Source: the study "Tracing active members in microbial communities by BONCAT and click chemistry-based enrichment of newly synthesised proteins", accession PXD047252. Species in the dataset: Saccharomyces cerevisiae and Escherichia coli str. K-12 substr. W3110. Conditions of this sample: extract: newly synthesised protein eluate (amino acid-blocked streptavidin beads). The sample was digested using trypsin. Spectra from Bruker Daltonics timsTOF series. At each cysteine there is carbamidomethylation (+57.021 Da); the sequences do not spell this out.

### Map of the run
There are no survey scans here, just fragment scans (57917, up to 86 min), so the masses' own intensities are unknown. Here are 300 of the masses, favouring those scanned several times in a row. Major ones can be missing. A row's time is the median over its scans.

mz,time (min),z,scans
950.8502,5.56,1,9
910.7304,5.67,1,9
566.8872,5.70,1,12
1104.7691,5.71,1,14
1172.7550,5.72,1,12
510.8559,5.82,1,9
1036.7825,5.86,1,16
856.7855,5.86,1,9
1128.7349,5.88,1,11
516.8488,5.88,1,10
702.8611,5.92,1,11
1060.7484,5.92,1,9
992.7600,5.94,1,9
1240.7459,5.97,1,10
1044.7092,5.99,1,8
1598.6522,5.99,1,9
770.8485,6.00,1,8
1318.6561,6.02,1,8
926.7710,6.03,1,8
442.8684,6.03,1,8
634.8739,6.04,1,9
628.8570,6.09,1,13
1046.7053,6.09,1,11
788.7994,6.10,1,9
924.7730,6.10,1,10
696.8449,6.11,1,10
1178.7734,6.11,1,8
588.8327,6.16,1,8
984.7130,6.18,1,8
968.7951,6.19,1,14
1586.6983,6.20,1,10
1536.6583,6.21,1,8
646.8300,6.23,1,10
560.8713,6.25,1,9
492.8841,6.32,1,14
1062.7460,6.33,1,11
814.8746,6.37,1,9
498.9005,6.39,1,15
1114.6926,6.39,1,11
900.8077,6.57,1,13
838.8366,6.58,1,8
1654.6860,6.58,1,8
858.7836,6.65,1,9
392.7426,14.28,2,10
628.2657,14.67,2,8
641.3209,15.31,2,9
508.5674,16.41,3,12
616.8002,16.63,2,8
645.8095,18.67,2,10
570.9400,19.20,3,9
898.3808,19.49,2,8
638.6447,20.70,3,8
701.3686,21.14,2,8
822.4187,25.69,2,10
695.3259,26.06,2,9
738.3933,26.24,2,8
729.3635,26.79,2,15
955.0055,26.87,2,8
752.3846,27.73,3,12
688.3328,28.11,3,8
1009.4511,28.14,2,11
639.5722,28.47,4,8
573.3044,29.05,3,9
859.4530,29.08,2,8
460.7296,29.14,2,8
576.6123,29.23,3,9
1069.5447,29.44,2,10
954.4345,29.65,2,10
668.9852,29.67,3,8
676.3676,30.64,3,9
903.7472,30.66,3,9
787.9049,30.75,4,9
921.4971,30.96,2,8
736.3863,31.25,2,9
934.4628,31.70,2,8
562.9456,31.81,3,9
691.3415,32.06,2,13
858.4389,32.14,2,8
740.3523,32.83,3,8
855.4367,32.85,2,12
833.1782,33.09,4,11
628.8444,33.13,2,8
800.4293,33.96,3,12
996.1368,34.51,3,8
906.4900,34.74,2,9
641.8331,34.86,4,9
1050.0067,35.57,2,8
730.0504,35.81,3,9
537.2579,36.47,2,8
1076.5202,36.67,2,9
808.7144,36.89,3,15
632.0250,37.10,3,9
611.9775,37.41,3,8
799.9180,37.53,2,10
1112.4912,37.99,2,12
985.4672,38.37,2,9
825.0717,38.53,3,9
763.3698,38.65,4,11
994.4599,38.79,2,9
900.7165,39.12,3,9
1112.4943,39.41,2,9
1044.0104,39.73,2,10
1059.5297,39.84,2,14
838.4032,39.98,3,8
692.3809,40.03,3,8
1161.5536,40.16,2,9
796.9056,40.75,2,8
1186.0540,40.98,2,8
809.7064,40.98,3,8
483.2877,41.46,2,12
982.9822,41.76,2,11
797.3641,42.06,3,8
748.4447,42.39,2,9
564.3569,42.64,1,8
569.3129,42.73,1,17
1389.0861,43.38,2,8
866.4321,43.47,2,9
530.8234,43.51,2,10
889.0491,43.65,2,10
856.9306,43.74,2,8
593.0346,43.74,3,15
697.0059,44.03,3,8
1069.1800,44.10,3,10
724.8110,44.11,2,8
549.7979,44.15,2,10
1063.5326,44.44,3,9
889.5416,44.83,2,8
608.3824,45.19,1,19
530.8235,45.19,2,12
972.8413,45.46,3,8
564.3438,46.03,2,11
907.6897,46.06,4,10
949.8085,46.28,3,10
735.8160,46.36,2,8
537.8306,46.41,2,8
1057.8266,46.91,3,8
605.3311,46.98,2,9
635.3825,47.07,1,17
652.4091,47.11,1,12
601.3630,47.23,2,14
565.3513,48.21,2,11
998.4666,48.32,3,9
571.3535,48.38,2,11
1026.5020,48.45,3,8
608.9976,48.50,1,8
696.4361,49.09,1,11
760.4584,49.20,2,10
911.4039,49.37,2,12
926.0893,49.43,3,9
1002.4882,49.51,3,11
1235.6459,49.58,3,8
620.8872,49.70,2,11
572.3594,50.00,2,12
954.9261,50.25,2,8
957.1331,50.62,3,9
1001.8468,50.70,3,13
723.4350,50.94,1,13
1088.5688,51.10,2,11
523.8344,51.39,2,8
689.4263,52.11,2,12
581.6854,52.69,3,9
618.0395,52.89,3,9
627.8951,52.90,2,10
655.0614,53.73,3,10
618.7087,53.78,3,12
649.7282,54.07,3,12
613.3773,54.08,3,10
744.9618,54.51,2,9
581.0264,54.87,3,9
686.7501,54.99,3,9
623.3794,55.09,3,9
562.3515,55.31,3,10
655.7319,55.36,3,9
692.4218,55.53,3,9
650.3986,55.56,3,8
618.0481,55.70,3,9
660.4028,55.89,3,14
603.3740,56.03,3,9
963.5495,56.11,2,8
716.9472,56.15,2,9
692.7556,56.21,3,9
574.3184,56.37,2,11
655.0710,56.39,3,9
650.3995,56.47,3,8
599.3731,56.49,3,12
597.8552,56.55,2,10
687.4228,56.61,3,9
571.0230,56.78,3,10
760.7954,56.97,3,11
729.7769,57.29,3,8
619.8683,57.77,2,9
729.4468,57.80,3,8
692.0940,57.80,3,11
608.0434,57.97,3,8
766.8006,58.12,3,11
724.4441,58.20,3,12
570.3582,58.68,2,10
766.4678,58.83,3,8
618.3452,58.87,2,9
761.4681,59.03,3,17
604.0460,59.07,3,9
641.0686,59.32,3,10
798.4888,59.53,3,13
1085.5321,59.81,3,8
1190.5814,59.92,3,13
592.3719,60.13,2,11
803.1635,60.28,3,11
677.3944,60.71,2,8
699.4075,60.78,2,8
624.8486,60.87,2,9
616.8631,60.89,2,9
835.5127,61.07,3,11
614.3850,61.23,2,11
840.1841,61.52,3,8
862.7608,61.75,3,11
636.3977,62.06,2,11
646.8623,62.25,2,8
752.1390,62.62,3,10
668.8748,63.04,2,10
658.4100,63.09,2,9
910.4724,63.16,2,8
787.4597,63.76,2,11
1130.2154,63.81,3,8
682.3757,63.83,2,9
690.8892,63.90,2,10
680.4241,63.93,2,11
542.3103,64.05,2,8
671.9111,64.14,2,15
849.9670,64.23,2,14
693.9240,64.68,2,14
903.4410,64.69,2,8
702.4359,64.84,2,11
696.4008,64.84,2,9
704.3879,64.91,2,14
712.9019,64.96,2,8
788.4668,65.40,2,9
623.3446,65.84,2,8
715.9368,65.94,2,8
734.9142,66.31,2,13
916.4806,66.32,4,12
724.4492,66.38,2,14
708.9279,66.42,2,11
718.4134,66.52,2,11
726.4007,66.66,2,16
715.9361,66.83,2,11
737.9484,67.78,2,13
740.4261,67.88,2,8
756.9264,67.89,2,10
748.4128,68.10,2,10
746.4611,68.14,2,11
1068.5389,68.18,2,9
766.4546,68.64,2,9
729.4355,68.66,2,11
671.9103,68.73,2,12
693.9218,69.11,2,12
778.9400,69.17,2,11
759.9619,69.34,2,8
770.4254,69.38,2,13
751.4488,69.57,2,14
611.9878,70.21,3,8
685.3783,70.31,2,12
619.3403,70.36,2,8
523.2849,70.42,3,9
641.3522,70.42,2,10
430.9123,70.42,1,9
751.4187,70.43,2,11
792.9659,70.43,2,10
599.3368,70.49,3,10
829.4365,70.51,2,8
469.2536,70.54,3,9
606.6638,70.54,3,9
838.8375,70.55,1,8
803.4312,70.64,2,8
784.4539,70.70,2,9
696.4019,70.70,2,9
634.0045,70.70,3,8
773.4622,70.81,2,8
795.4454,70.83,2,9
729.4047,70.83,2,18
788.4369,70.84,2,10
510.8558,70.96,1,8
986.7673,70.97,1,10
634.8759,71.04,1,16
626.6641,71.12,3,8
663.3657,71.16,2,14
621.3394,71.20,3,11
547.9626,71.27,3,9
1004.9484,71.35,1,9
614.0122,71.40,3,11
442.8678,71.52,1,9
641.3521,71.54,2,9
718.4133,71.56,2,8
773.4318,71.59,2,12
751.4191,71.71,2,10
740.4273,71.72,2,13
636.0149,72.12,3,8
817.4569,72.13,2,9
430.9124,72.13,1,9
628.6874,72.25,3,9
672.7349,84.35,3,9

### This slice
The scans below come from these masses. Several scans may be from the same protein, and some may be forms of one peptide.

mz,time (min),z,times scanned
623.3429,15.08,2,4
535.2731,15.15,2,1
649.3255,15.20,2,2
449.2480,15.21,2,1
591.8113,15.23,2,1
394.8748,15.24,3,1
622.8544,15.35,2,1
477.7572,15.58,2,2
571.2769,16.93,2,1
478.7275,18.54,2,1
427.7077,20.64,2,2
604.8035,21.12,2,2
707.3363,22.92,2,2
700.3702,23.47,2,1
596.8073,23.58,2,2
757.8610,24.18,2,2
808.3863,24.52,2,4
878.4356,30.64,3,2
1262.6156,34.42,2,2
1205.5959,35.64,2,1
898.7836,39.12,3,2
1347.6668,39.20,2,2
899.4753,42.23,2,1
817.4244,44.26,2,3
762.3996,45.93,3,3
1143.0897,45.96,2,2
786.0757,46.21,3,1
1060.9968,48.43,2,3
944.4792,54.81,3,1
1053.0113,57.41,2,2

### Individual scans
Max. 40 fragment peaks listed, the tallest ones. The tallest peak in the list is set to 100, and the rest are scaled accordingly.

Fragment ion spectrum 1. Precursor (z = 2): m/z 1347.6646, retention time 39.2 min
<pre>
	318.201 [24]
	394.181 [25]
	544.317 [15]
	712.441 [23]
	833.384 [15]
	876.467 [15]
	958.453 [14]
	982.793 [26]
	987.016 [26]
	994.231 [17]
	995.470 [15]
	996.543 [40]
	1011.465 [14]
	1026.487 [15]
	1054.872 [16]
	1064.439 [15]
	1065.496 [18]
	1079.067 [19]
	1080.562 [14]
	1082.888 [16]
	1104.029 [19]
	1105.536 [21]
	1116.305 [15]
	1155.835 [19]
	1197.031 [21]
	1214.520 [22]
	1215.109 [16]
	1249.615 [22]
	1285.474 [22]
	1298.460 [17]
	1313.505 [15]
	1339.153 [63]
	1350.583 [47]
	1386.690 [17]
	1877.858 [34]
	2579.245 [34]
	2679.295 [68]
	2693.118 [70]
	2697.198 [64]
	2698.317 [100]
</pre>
Fragment ions:
- 544.317: y6
- 996.543: y11
- 1080.562: y12-NH3
- 1339.153: precursor-NH3²⁺
Interpretation: TPGHPEVGYTAGVETTTGPLGQGIANAV (toss-up)

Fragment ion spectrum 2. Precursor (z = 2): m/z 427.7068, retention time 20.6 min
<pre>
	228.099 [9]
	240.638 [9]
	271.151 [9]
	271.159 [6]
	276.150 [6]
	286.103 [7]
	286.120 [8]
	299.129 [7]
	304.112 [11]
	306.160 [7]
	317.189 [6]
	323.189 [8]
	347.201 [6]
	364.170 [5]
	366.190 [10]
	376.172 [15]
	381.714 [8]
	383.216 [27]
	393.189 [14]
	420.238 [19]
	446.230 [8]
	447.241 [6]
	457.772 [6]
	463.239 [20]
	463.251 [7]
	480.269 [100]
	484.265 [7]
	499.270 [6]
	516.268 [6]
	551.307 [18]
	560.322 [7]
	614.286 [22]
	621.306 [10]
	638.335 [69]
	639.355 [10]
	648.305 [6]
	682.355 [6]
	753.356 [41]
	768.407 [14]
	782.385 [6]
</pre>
Fragment ions:
- 383.216: y3
- 480.269: y4
- 240.638: y4²⁺
- 551.307: y5
- 638.335: y6
- 753.356: y7
- 304.112: b3
- 366.190: y3-NH3
- 463.239: y4-NH3
- 621.306: y6-NH3
- 286.103: b3-H2O
- 393.189: int. SAPH
Interpretation: TDSAPHAR (near certain)

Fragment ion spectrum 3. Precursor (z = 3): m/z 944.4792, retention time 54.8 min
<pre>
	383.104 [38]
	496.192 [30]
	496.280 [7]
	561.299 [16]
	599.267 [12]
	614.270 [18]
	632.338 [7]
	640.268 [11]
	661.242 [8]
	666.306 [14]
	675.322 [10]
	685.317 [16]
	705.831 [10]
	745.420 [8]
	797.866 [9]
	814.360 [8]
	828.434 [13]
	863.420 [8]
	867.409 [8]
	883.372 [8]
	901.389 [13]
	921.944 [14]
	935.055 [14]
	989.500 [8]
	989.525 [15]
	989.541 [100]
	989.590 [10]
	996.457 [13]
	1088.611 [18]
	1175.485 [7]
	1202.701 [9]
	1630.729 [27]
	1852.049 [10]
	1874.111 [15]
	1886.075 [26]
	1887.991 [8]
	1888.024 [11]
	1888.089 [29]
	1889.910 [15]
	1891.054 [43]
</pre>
Fragment ions:
- 561.299: y5
- 632.338: y6
- 745.420: y7
- 989.541: y9
- 1088.611: y10
- 614.270: b5
- 685.317: b6
- 814.360: b7
- 901.389: b8
- 1630.729: b15
- 883.372: b8-H2O
- 996.457: b9-H2O
Interpretation: EEQQVAESIALTDDTLVPFLAGETVR (very likely)

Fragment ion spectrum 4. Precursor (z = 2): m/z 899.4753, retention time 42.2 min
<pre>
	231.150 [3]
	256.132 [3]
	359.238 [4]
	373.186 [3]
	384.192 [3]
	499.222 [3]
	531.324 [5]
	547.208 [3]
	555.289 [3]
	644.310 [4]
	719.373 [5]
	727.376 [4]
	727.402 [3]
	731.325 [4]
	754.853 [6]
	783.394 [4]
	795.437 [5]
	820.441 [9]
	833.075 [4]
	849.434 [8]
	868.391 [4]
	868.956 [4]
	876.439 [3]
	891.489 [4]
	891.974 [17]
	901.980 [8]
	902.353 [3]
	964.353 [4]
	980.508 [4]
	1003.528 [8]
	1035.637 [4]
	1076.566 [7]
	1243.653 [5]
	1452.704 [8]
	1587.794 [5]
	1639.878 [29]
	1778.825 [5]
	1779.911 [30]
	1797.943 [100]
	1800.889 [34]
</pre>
Fragment ions:
- 531.324: y5
- 719.373: y7
- 1003.528: y10
- 1639.878: y17
- 820.441: y17²⁺
- 256.132: b3
- 795.437: b9
- 980.508: b11
- 1797.943: precursor
Interpretation: TGPLGQGIANAVGMAIAEK (likely)

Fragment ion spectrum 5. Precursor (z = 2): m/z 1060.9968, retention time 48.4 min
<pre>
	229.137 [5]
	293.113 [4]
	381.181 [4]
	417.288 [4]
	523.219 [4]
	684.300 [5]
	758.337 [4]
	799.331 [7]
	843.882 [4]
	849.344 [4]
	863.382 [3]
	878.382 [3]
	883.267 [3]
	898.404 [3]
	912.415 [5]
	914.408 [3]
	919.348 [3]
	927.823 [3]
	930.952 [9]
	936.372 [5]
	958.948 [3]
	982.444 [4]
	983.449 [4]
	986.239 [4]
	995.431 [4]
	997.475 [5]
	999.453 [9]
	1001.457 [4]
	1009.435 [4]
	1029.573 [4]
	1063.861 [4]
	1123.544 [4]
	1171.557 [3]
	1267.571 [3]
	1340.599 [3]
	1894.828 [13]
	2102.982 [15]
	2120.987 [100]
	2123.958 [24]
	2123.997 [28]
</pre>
Fragment ions:
- 684.300: y6
- 799.331: y7
- 912.415: y8
- 999.453: y9
- 1894.828: y17
- 958.948: b18²⁺
- 995.431: y18-H2O²⁺
- 2120.987: precursor
Interpretation: LIAFYDDNGISIDGHVEGW (very likely)

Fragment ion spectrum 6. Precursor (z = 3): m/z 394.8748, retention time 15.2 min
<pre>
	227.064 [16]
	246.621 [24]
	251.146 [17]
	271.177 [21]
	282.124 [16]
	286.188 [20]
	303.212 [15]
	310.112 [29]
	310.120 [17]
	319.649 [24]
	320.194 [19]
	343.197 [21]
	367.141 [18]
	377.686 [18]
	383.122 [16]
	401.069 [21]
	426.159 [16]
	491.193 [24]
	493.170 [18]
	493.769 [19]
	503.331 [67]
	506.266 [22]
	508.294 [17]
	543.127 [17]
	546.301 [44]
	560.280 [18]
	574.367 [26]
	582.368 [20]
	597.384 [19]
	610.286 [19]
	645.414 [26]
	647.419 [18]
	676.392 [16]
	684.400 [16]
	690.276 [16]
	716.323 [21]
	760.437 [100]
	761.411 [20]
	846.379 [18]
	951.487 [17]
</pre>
Fragment ions:
- 303.212: y2
- 503.331: y4
- 574.367: y5
- 645.414: y6
- 760.437: y7
- 286.188: y2-NH3
- 343.197: int. AASI
Interpretation: IDGHDAASIKR (very likely)

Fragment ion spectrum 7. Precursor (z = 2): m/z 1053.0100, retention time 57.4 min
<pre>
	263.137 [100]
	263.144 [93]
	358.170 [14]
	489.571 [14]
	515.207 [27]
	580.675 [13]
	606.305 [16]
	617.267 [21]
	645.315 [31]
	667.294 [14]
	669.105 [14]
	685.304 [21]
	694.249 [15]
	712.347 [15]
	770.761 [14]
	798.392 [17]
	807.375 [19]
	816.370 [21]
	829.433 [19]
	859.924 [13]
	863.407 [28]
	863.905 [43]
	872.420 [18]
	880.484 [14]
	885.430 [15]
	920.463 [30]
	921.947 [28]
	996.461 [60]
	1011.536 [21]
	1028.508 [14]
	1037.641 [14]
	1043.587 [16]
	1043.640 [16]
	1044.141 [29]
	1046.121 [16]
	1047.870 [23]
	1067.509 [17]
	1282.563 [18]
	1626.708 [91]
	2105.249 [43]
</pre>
Fragment ions:
- 263.137: y2
- 515.207: b4
- 685.304: b6
- 667.294: b6-H2O
- 996.461: b9-H2O
- 1067.509: b10-H2O
Interpretation: EEQQVAESIALTDDTLVPF (toss-up)

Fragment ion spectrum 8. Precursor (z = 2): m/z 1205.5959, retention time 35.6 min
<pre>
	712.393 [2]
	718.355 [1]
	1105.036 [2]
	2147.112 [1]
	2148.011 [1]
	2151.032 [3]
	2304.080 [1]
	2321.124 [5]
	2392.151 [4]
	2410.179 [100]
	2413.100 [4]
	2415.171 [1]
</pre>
Fragment ions:
- 712.393: y8
- 718.355: b7
- 2151.032: b22
- 2321.124: b24
- 2304.080: b24-NH3
- 2410.179: precursor
Interpretation: TPGHPEVGYTAGVETTTGPLGQGIA (toss-up)

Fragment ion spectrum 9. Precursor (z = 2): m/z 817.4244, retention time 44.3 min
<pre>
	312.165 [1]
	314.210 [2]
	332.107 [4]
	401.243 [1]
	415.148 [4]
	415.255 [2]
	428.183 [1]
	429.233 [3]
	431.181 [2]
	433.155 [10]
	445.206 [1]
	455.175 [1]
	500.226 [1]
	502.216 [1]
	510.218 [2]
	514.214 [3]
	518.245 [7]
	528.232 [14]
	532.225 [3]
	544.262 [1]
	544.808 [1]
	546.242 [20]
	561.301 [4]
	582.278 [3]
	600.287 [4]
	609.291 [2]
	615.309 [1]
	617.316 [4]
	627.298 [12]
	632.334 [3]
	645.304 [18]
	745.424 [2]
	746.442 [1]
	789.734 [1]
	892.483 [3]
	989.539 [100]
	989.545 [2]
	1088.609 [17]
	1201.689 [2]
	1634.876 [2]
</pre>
Relative to scan 3, the neutral mass is about 1197.58 Da lighter. The peaks in common include that scan's y5, y6, y7, y9 and y10. Moved by the same mass: scan 3's b15 to 433.155 (b4 here).
Fragment ions:
- 561.301: y5
- 632.334: y6
- 745.424: y7
- 892.483: y8
- 989.539: y9
- 1088.609: y10
- 544.808: y10²⁺
- 1201.689: y11
- 332.107: b3
- 433.155: b4
- 546.242: b5
- 645.304: b6
- 544.262: y5-NH3
- 615.309: y6-NH3
- 415.148: b4-H2O
- 528.232: b5-H2O
- 627.298: b6-H2O
- 518.245: a5
- 617.316: a6
- 429.233: int. DTLV
Interpretation: TDDTLVPFLAGETVR (near certain)

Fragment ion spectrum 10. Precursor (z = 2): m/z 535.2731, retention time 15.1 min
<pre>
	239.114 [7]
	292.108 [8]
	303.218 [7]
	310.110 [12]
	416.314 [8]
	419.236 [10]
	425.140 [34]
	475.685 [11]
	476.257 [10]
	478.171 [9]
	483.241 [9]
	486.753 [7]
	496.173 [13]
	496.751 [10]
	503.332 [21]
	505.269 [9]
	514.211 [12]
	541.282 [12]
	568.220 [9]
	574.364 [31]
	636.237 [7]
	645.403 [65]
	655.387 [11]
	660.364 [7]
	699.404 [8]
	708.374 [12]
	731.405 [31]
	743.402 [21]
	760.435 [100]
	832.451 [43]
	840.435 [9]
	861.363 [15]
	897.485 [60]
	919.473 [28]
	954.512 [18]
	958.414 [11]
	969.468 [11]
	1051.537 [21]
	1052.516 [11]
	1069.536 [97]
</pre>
Relative to scan 6, this peptide measures about 113.07 Da lighter. The peaks in common include scan 6's y2, y4, y5, y6 and y7.
Fragment ions:
- 303.218: y2
- 503.332: y4
- 574.364: y5
- 645.403: y6
- 760.435: y7
- 897.485: y8
- 954.512: y9
- 310.110: b3
- 425.140: b4
- 496.173: b5
- 743.402: y7-NH3
- 292.108: b3-H2O
- 478.171: b5-H2O
- 636.237: b7-H2O
- 1069.536: precursor
Interpretation: DGHDAASIKR (near certain)

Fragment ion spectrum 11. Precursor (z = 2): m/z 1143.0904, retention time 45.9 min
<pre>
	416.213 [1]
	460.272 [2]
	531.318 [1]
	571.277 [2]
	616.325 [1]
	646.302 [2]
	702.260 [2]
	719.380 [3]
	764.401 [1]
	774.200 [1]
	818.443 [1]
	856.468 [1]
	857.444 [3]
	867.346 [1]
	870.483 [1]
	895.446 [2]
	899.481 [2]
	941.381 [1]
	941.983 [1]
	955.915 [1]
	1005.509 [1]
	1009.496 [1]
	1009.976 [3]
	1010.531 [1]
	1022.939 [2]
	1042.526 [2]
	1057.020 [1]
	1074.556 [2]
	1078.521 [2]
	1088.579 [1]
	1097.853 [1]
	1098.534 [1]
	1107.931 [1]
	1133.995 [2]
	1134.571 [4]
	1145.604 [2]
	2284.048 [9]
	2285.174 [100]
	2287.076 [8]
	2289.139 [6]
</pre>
Fragment ions:
- 460.272: y4
- 531.318: y5
- 719.380: y7
- 818.443: y8
- 1074.556: y11
- 899.481: y19²⁺
- 646.302: b7
- 1098.534: b12
- 571.277: b6-H2O
- 895.446: b10-H2O
- 1134.571: precursor-NH3²⁺
- 2285.174: precursor
Interpretation: GVETTTGPLGQGIANAVGMAIAEK (very likely)

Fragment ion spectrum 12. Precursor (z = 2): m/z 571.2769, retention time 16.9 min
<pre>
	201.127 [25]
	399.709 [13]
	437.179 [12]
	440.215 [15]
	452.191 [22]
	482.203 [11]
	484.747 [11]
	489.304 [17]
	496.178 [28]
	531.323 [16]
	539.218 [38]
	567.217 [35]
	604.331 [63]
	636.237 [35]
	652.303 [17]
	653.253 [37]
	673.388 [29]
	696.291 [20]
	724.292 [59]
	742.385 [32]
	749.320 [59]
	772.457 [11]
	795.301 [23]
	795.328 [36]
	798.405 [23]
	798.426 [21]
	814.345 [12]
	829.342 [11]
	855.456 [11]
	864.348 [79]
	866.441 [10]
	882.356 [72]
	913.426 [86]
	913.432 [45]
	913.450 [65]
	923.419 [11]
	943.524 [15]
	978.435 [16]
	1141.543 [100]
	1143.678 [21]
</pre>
Fragment ions:
- 489.304: y5
- 604.331: y6
- 798.405: y8
- 399.709: y8²⁺
- 913.432: y9
- 653.253: b6
- 724.292: b7
- 795.328: b8
- 882.356: b9
- 864.348: b9-H2O
- 201.127: a2
- 696.291: a7
- 1141.543: precursor
Interpretation: DIDGHDAASIK (near certain)

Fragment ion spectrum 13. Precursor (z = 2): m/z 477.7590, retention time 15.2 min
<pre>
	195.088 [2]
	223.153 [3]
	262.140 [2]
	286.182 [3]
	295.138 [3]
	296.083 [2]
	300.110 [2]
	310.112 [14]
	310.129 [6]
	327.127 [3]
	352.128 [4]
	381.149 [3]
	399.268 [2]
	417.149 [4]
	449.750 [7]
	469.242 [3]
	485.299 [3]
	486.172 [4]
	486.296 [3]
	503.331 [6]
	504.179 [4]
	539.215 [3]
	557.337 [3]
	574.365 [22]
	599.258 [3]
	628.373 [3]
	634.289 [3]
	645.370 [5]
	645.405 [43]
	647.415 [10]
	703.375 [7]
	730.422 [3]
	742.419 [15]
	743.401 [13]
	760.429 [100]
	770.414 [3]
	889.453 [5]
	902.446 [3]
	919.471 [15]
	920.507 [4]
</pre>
Against scan 10, the neutral mass is about 115.03 Da lighter. The peaks in common include scan 10's y4, y5, y6 and y7. Moved by the same mass: that scan's b4 to 310.112 (b3 here), b5 to 381.149 (b4 here).
Fragment ions:
- 503.331: y4
- 574.365: y5
- 645.405: y6
- 760.429: y7
- 195.088: b2
- 310.112: b3
- 381.149: b4
- 539.215: b6
- 286.182: y2-NH3
- 399.268: y3-NH3
- 486.296: y4-NH3
- 557.337: y5-NH3
- 628.373: y6-NH3
- 742.419: y7-H2O
- 743.401: y7-NH3
- 634.289: b7-H2O
- 469.242: precursor-NH3²⁺
Interpretation: GHDAASIKR (near certain)

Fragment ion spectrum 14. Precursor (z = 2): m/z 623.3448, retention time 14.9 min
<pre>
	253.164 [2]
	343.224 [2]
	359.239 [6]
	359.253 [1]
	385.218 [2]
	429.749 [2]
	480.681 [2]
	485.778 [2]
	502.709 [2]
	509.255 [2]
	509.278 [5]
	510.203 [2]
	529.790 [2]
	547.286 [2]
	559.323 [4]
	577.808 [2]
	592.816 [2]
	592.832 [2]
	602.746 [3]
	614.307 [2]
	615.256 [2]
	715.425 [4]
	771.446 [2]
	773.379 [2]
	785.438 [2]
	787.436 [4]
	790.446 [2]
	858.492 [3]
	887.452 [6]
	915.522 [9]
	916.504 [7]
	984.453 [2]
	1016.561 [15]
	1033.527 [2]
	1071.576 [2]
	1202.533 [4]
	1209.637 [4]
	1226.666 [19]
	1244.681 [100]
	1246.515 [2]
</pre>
Fragment ions:
- 359.239: y3
- 787.436: y7
- 915.522: y8
- 887.452: b8
- 1071.576: b10
Interpretation: SSRKELAN[+0.9840]AIR (likely)

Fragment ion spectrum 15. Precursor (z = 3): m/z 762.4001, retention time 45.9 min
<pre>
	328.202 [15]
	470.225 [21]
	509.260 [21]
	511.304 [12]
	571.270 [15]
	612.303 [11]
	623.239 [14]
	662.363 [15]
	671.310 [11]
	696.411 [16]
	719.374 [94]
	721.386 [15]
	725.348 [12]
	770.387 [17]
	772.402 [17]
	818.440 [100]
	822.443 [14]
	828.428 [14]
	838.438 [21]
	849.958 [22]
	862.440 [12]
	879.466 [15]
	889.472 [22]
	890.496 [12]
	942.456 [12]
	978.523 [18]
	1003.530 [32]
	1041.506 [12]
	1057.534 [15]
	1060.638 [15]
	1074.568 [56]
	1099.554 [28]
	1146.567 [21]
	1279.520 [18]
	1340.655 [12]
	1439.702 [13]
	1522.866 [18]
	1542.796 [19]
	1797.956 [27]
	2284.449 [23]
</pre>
Same neutral mass as scan 11, at another charge and at about the same time. Shared peaks include that scan's y7, y8 and y11.
Fragment ions:
- 662.363: y6
- 719.374: y7
- 818.440: y8
- 889.472: y9
- 1003.530: y10
- 1074.568: y11
- 1797.956: y19
- 1041.506: b11
- 1057.534: y11-NH3
- 470.225: b5-H2O
- 571.270: b6-H2O
- 725.348: b8-H2O
- 838.438: b9-H2O
Interpretation: GVETTTGPLGQGIANAVGMAIAEK (very likely)

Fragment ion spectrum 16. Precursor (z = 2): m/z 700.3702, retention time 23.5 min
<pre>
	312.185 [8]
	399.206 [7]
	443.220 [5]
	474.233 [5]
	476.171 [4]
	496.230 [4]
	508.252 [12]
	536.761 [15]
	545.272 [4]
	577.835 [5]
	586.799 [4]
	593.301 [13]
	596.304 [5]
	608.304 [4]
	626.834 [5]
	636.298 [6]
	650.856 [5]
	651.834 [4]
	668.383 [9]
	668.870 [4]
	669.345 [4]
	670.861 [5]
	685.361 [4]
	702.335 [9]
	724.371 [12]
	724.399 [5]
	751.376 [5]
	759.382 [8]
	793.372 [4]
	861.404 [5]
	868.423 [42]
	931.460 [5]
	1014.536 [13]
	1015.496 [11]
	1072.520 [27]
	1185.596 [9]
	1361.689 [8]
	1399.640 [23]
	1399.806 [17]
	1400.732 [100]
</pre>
Fragment ions:
- 724.371: y7
- 868.423: y9
- 1015.496: y10
- 508.252: y10²⁺
- 1072.520: y11
- 536.761: y11²⁺
- 1185.596: y12
- 593.301: y12²⁺
Interpretation: TIIGFGSPNKAGTH (very likely)

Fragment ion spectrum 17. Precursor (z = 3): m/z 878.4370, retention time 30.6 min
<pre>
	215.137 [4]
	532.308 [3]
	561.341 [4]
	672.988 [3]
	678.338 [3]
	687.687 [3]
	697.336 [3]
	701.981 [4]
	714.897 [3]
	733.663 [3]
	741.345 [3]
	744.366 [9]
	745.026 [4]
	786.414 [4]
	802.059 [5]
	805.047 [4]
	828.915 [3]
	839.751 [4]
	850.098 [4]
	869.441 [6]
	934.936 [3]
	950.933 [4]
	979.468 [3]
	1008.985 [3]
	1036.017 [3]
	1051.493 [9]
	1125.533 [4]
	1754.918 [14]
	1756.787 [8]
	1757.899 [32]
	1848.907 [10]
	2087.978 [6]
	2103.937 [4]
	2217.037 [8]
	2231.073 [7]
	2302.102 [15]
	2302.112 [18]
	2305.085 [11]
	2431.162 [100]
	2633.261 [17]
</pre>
Fragment ions:
- 979.468: y20²⁺
- 1051.493: y22²⁺
- 215.137: b2
- 532.308: b5
- 1848.907: b19
- 2231.073: b23
- 2302.112: b24
- 2431.162: b25
- 869.441: b9-H2O
Interpretation: TIIGFGSPNKAGTHDSHGAPLGDAEIA (very likely)

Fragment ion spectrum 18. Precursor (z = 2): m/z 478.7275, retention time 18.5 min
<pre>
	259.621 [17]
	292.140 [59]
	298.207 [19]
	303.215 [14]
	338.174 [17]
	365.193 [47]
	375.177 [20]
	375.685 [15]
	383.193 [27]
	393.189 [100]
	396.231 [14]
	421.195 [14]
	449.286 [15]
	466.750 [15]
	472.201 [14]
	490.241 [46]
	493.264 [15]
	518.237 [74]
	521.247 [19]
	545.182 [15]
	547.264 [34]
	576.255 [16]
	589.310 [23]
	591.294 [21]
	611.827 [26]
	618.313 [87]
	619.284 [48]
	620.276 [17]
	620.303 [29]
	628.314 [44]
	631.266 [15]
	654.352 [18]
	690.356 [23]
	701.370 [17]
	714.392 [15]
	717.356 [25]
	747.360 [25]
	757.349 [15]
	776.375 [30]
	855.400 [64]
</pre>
Fragment ions:
- 338.174: y3
- 855.400: y8
- 393.189: b4
- 490.241: b5
- 619.284: b6
- 375.177: b4-H2O
- 365.193: a4
- 292.140: int. PGH
- 383.193: int. PEVG
- 518.237: int. PGHPE
Interpretation: TPGHPEVGY (very likely)

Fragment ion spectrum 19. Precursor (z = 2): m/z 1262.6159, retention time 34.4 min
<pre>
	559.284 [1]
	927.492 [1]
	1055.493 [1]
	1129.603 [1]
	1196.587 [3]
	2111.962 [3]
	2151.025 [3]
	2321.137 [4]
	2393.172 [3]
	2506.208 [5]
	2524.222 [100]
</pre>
Fragment ions:
- 559.284: y6
- 927.492: y10
- 1129.603: y12
- 2151.025: b22
- 2321.137: b24
- 1196.587: b25²⁺
- 2524.222: precursor
Interpretation: TPGHPEVGYTAGVETTTGPLGQGIAN (toss-up)

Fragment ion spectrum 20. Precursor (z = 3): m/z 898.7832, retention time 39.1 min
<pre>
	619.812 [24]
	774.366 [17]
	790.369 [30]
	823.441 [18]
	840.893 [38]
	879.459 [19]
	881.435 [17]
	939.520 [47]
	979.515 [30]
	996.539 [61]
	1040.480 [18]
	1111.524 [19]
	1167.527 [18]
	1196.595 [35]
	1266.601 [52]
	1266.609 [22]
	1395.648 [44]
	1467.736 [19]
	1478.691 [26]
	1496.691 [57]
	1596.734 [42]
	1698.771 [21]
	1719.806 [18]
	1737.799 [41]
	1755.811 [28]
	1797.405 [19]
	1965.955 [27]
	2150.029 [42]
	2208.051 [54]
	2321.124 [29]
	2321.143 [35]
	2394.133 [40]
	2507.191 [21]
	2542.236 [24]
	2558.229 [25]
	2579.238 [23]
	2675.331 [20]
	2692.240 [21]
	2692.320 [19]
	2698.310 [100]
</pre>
Fragment ions:
- 939.520: y10
- 996.539: y11
- 1167.527: b12
- 1266.609: b13
- 1395.648: b14
- 1496.691: b15
- 1698.771: b17
- 1755.811: b18
- 1965.955: b20
- 2208.051: b23
- 2321.143: b24
- 1196.595: b25²⁺
- 979.515: y11-NH3
- 1478.691: b15-H2O
- 790.369: b16-H2O²⁺
- 840.893: b17-H2O²⁺
- 1737.799: b18-H2O
Interpretation: TPGHPEVGYTAGVETTTGPLGQGIANAV (very likely)

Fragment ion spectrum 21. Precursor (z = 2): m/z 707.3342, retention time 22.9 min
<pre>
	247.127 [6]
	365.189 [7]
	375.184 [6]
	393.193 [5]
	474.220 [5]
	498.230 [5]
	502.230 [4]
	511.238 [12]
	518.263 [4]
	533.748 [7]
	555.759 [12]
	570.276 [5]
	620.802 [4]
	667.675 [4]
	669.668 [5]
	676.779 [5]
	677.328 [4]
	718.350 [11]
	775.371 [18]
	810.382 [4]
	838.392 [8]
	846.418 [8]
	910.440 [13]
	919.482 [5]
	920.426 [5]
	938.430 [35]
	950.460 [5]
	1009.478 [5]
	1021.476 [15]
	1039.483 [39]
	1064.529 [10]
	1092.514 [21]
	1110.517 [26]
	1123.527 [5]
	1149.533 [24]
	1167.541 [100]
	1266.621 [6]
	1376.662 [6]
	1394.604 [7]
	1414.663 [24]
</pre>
Fragment ions:
- 247.127: y2
- 375.184: y4
- 1021.476: y10
- 393.193: b4
- 718.350: b7
- 775.371: b8
- 938.430: b9
- 1039.483: b10
- 1110.517: b11
- 555.759: b11²⁺
- 1167.541: b12
- 1266.621: b13
- 920.426: b9-H2O
- 511.238: b10-H2O²⁺
- 1092.514: b11-H2O
- 1149.533: b12-H2O
- 365.189: a4
- 910.440: a9
Interpretation: TPGHPEVGYTAGVE (near certain)

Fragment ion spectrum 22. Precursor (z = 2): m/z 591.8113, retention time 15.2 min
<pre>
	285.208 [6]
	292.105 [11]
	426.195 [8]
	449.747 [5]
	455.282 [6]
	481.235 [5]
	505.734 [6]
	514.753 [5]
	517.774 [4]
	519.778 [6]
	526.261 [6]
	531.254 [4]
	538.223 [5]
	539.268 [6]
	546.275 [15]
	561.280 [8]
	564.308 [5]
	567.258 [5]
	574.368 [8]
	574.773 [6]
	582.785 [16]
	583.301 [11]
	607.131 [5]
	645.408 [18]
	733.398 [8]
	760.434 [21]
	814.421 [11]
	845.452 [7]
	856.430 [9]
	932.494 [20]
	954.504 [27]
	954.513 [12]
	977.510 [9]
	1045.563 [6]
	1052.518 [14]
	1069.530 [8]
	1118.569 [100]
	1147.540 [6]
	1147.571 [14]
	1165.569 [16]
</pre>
The same neutral mass as scan 6, at another charge and at about the same time. The peaks in common include scan 6's y5, y6 and y7.
Fragment ions:
- 574.368: y5
- 645.408: y6
- 760.434: y7
- 954.513: y9
- 1069.530: y10
- 538.223: b5
- 1052.518: y10-NH3
- 526.261: y10-H2O²⁺
- 583.301: precursor-NH3²⁺
Interpretation: IDGHDAASIKR (near certain)

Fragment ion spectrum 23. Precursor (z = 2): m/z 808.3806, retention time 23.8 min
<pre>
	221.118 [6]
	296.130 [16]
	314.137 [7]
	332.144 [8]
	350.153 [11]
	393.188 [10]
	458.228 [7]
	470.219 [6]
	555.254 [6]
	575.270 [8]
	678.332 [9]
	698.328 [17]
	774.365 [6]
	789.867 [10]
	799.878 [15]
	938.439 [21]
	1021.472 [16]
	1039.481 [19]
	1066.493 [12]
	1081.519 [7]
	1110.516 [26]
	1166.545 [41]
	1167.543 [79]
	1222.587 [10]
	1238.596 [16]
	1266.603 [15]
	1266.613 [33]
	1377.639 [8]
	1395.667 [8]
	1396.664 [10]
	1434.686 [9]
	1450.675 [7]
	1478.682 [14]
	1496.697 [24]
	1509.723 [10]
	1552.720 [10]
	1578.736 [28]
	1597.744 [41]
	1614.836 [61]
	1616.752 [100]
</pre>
Relative to scan 21, this peptide measures about 202.09 Da heavier. Recurring here: that scan's b4, b9, b10, b11, b12 and b13.
Fragment ions:
- 350.153: y3
- 678.332: y7
- 393.188: b4
- 938.439: b9
- 1039.481: b10
- 1110.516: b11
- 1167.543: b12
- 1266.613: b13
- 1395.667: b14
- 698.328: b14²⁺
- 1496.697: b15
- 332.144: y3-H2O
- 1021.472: b10-H2O
- 575.270: b12-H2O²⁺
- 1377.639: b14-H2O
- 1478.682: b15-H2O
- 799.878: precursor-NH3²⁺
- 1396.664: b14 iso1
Interpretation: TPGHPEVGYTAGVETT (near certain)

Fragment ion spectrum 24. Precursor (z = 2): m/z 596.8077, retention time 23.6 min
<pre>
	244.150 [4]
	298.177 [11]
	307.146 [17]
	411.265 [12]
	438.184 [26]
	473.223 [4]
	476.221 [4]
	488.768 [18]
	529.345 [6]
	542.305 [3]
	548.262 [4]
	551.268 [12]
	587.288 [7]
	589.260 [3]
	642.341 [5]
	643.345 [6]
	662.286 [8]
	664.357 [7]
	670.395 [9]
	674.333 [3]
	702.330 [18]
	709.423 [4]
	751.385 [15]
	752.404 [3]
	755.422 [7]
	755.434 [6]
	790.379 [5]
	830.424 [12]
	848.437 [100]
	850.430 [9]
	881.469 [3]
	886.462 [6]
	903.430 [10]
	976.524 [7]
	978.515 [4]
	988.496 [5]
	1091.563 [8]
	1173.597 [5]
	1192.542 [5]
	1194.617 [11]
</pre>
Fragment ions:
- 307.146: y2
- 438.184: y3
- 551.268: y4
- 664.357: y5
- 751.385: y6
- 848.437: y7
- 976.524: y8
- 488.768: y8²⁺
- 1091.563: y9
- 642.341: b6
- 755.434: b7
- 886.462: b8
- 830.424: y7-H2O
- 298.177: int. PSL
- 542.305: int. PSLLM
- 702.330: int. PSLLMC
Interpretation: TDKPSLLMCK (near certain)

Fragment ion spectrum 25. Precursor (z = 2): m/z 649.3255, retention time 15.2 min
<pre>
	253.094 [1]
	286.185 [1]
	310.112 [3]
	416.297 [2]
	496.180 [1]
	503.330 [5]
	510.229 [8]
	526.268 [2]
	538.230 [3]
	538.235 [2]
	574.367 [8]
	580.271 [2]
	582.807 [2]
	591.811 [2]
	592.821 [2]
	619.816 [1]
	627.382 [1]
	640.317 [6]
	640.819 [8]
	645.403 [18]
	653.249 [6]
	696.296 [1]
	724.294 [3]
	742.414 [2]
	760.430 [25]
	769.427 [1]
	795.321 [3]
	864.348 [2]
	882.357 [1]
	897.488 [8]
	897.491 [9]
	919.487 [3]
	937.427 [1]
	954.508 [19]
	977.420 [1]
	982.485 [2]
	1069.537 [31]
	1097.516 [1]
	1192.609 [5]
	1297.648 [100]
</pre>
Relative to scan 22, the neutral mass is about 115.03 Da heavier. The peaks in common include scan 22's y5, y6, y7, y9 and y10. Shifted by that mass: that scan's b5 to 653.249 (b6 here).
Fragment ions:
- 416.297: y3
- 503.330: y4
- 574.367: y5
- 645.403: y6
- 760.430: y7
- 897.491: y8
- 954.508: y9
- 1069.537: y10
- 591.811: y11²⁺
- 538.230: b5
- 653.249: b6
- 724.294: b7
- 795.321: b8
- 882.357: b9
- 286.185: y2-NH3
- 742.414: y7-H2O
- 526.268: y10-H2O²⁺
- 582.807: y11-H2O²⁺
- 864.348: b9-H2O
- 977.420: b10-H2O
- 510.229: a5
- 696.296: a7
- 640.317: precursor-H2O²⁺
- 640.819: precursor-NH3²⁺
- 1297.648: precursor
- 253.094: int. HD
- 310.112: int. DGH
Interpretation: DIDGHDAASIKR (near certain)

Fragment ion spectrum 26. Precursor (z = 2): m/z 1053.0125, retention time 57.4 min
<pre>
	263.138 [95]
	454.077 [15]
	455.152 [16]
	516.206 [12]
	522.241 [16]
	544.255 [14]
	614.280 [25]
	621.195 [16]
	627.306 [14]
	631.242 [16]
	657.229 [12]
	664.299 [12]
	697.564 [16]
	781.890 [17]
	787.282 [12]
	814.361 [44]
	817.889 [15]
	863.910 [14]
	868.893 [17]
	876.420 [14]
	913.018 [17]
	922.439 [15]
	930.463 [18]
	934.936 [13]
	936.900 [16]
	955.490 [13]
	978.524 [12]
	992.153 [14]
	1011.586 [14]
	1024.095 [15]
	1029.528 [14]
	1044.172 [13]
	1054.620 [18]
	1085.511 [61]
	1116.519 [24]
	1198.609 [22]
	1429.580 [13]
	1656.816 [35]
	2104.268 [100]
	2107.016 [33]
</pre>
Against scan 3, this peptide measures about 726.41 Da lighter. Shared peaks include that scan's b5 and b7. Shifted by that mass: scan 3's y9 to 263.138 (y2 here).
Fragment ions:
- 263.138: y2
- 614.280: b5
- 814.361: b7
- 1085.511: b10
- 1198.609: b11
Interpretation: EEQQVAESIALTDDTLVPF (likely)

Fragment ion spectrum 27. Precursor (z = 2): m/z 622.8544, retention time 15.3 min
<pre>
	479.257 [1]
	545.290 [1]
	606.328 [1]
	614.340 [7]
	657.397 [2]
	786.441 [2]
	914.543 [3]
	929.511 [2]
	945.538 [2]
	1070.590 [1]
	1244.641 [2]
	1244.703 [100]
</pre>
Fragment ions:
- 657.397: y6
- 786.441: y7
- 914.543: y8
- 479.257: b9²⁺
- 1070.590: b10
- 614.340: precursor-NH3²⁺
- 1244.703: precursor
Interpretation: SSRKELANAIR (very likely)

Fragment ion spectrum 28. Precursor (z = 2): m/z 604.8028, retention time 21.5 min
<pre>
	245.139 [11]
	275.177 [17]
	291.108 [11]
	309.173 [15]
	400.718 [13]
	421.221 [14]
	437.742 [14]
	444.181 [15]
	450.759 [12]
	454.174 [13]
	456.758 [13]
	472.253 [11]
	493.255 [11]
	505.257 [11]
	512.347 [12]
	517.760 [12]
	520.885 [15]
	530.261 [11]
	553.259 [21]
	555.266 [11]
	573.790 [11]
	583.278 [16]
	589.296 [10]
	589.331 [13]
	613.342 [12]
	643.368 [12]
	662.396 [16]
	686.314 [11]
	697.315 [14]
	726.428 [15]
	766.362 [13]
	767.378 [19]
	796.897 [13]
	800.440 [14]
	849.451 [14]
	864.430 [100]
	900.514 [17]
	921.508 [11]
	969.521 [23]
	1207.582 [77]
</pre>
Against scan 24, the neutral mass is about 15.99 Da heavier. Shifted by that mass: that scan's y3 to 454.174, y6 to 767.378, y7 to 864.430.
Fragment ions:
- 454.174: y3
- 767.378: y6
- 864.430: y7
Interpretation: TDKPSLLM[+15.9949]CK (likely)

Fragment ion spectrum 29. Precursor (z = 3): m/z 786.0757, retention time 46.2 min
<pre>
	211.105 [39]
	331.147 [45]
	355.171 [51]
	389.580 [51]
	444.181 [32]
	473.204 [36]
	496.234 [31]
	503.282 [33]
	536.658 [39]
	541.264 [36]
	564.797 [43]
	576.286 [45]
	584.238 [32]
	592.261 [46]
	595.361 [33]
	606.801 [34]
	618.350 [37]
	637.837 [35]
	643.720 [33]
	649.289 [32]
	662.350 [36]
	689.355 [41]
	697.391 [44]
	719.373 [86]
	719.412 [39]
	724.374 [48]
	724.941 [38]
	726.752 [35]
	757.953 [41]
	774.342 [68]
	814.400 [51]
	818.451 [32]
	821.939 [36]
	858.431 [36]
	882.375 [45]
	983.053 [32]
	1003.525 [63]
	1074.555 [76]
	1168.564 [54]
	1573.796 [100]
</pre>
Relative to scan 15, this peptide measures about 71.03 Da heavier. The peaks in common include scan 15's y6, y7, y8, y10 and y11.
Fragment ions:
- 662.350: y6
- 719.373: y7
- 818.451: y8
- 1003.525: y10
- 1074.555: y11
- 814.400: b9
- 541.264: b6-H2O
Interpretation: AGVETTTGPLGQGIANAVGMAIAEK (very likely)

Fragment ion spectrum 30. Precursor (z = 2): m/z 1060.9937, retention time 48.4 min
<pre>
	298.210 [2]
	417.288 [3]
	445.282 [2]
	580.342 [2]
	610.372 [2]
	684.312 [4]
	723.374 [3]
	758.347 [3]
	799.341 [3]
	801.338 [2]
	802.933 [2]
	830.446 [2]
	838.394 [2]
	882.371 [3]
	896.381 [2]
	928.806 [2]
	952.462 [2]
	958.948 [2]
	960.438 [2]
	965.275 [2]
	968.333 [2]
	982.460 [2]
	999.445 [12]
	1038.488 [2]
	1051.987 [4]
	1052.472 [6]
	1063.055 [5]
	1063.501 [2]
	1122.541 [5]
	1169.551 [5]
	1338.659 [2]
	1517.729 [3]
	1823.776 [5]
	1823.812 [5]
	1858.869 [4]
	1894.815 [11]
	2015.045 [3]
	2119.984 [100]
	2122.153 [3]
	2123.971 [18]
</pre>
Same precursor as scan 5 and at about the same time. Shared peaks include that scan's b18²⁺, y6, y7, y9 and y17.
Fragment ions:
- 684.312: y6
- 799.341: y7
- 999.445: y9
- 1169.551: y11
- 1823.776: y16
- 1894.815: y17
- 298.210: b3
- 445.282: b4
- 723.374: b6
- 838.394: b7
- 1122.541: b10
- 958.948: b18²⁺
- 1051.987: precursor-H2O²⁺
- 1052.472: precursor-NH3²⁺
Interpretation: LIAFYDDNGISIDGHVEGW (near certain)

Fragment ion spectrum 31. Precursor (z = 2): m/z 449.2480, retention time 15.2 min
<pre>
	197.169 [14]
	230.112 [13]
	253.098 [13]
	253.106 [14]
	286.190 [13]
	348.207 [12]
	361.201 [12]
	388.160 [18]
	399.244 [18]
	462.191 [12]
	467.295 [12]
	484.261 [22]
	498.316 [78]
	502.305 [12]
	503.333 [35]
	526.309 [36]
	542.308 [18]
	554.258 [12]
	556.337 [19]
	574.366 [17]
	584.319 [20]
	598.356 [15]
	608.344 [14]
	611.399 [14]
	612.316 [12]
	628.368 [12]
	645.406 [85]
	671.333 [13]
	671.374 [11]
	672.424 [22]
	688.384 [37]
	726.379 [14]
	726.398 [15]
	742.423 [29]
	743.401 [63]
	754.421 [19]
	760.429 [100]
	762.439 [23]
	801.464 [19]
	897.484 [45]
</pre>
Against scan 13, this peptide measures about 57.02 Da lighter. The peaks in common include scan 13's y4, y5, y6 and y7. Shifted by that mass: scan 13's b3 to 253.098 (b2 here).
Fragment ions:
- 503.333: y4
- 574.366: y5
- 645.406: y6
- 760.429: y7
- 253.098: b2
- 286.190: y2-NH3
- 628.368: y6-NH3
- 742.423: y7-H2O
- 743.401: y7-NH3
- 230.112: int. AAS
Interpretation: HDAASIKR (near certain)

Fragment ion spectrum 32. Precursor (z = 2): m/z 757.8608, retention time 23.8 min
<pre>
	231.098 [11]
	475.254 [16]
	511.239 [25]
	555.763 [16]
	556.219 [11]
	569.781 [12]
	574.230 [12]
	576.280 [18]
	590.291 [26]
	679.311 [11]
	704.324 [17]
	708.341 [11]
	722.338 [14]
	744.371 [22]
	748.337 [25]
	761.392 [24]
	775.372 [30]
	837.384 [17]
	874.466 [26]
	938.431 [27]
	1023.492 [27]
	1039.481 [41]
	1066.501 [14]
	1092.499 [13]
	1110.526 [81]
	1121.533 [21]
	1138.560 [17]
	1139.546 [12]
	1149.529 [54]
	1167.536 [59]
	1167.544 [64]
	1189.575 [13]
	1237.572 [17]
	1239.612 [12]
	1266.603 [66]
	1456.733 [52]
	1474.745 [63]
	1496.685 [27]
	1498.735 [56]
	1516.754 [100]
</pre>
Against scan 23, the neutral mass is about 101.04 Da lighter. The peaks in common include that scan's b9, b10, b11, b12 and b13.
Fragment ions:
- 775.372: b8
- 938.431: b9
- 1039.481: b10
- 1110.526: b11
- 555.763: b11²⁺
- 1167.544: b12
- 1266.603: b13
- 231.098: y2-H2O
- 722.338: y7-H2O
- 511.239: b10-H2O²⁺
- 1092.499: b11-H2O
- 1149.529: b12-H2O
- 1139.546: a12
Interpretation: TPGHPEVGYTAGVET (very likely)

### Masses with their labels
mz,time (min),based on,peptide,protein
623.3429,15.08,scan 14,SSRKELAN[+0.9840]AIR (uncertain),"tktA, if the peptide is right"
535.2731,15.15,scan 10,DGHDAASIKR,tktA
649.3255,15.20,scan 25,DIDGHDAASIKR,tktA
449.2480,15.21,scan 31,HDAASIKR,tktA
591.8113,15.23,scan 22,IDGHDAASIKR,tktA
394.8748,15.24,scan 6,IDGHDAASIKR,tktA
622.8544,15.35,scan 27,SSRKELANAIR,tktA
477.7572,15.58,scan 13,GHDAASIKR,tktA
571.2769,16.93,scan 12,DIDGHDAASIK,tktA
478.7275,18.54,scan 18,TPGHPEVGY,tktA
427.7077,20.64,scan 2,TDSAPHAR,pyrC
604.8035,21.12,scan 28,TDKPSLLM[+15.9949]CK (uncertain),"tktA, if the peptide is right"
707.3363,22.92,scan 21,TPGHPEVGYTAGVE,tktA
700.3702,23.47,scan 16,TIIGFGSPNKAGTH,tktA
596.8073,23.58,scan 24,TDKPSLLMCK,tktA
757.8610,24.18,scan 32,TPGHPEVGYTAGVET,tktA
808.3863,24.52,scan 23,TPGHPEVGYTAGVETT,tktA
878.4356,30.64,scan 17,TIIGFGSPNKAGTHDSHGAPLGDAEIA,tktA
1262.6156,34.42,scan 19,TPGHPEVGYTAGVETTTGPLGQGIAN (uncertain),"tktA, if the peptide is right"
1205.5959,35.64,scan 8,TPGHPEVGYTAGVETTTGPLGQGIA (uncertain),"tktA, if the peptide is right"
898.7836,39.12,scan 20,TPGHPEVGYTAGVETTTGPLGQGIANAV,tktA
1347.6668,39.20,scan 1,TPGHPEVGYTAGVETTTGPLGQGIANAV (uncertain),"tktA, if the peptide is right"
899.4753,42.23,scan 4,TGPLGQGIANAVGMAIAEK (uncertain),"tktA, if the peptide is right"
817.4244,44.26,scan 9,TDDTLVPFLAGETVR,pyrC
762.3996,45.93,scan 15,GVETTTGPLGQGIANAVGMAIAEK,tktA
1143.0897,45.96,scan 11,GVETTTGPLGQGIANAVGMAIAEK,tktA
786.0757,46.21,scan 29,AGVETTTGPLGQGIANAVGMAIAEK,tktA
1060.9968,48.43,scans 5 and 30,LIAFYDDNGISIDGHVEGW,tktA
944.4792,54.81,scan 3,EEQQVAESIALTDDTLVPFLAGETVR,pyrC
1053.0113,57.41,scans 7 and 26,EEQQVAESIALTDDTLVPF (uncertain),"pyrC, if the peptide is right"

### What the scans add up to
- Scans 2, 3 and 9: 3 peptides of Dihydroorotase (pyrC, P05020). These scans cover residues 250-257 and 318-343 of its 348 residues. Scans 7 and 26 may belong here too.
- Scans 5, 6, 10, 11, 12, 13, 15, 16, 17, 18, 20, 21, 22, 23, 24, 25, 27, 29, 30, 31 and 32: 18 peptides of Transketolase 1 (tktA, P27302). These scans cover residues 2-12, 97-131, 178-196, 215-226 and 235-271 of its 663 residues. Scans 1, 4, 8, 14, 19 and 28 may belong here too.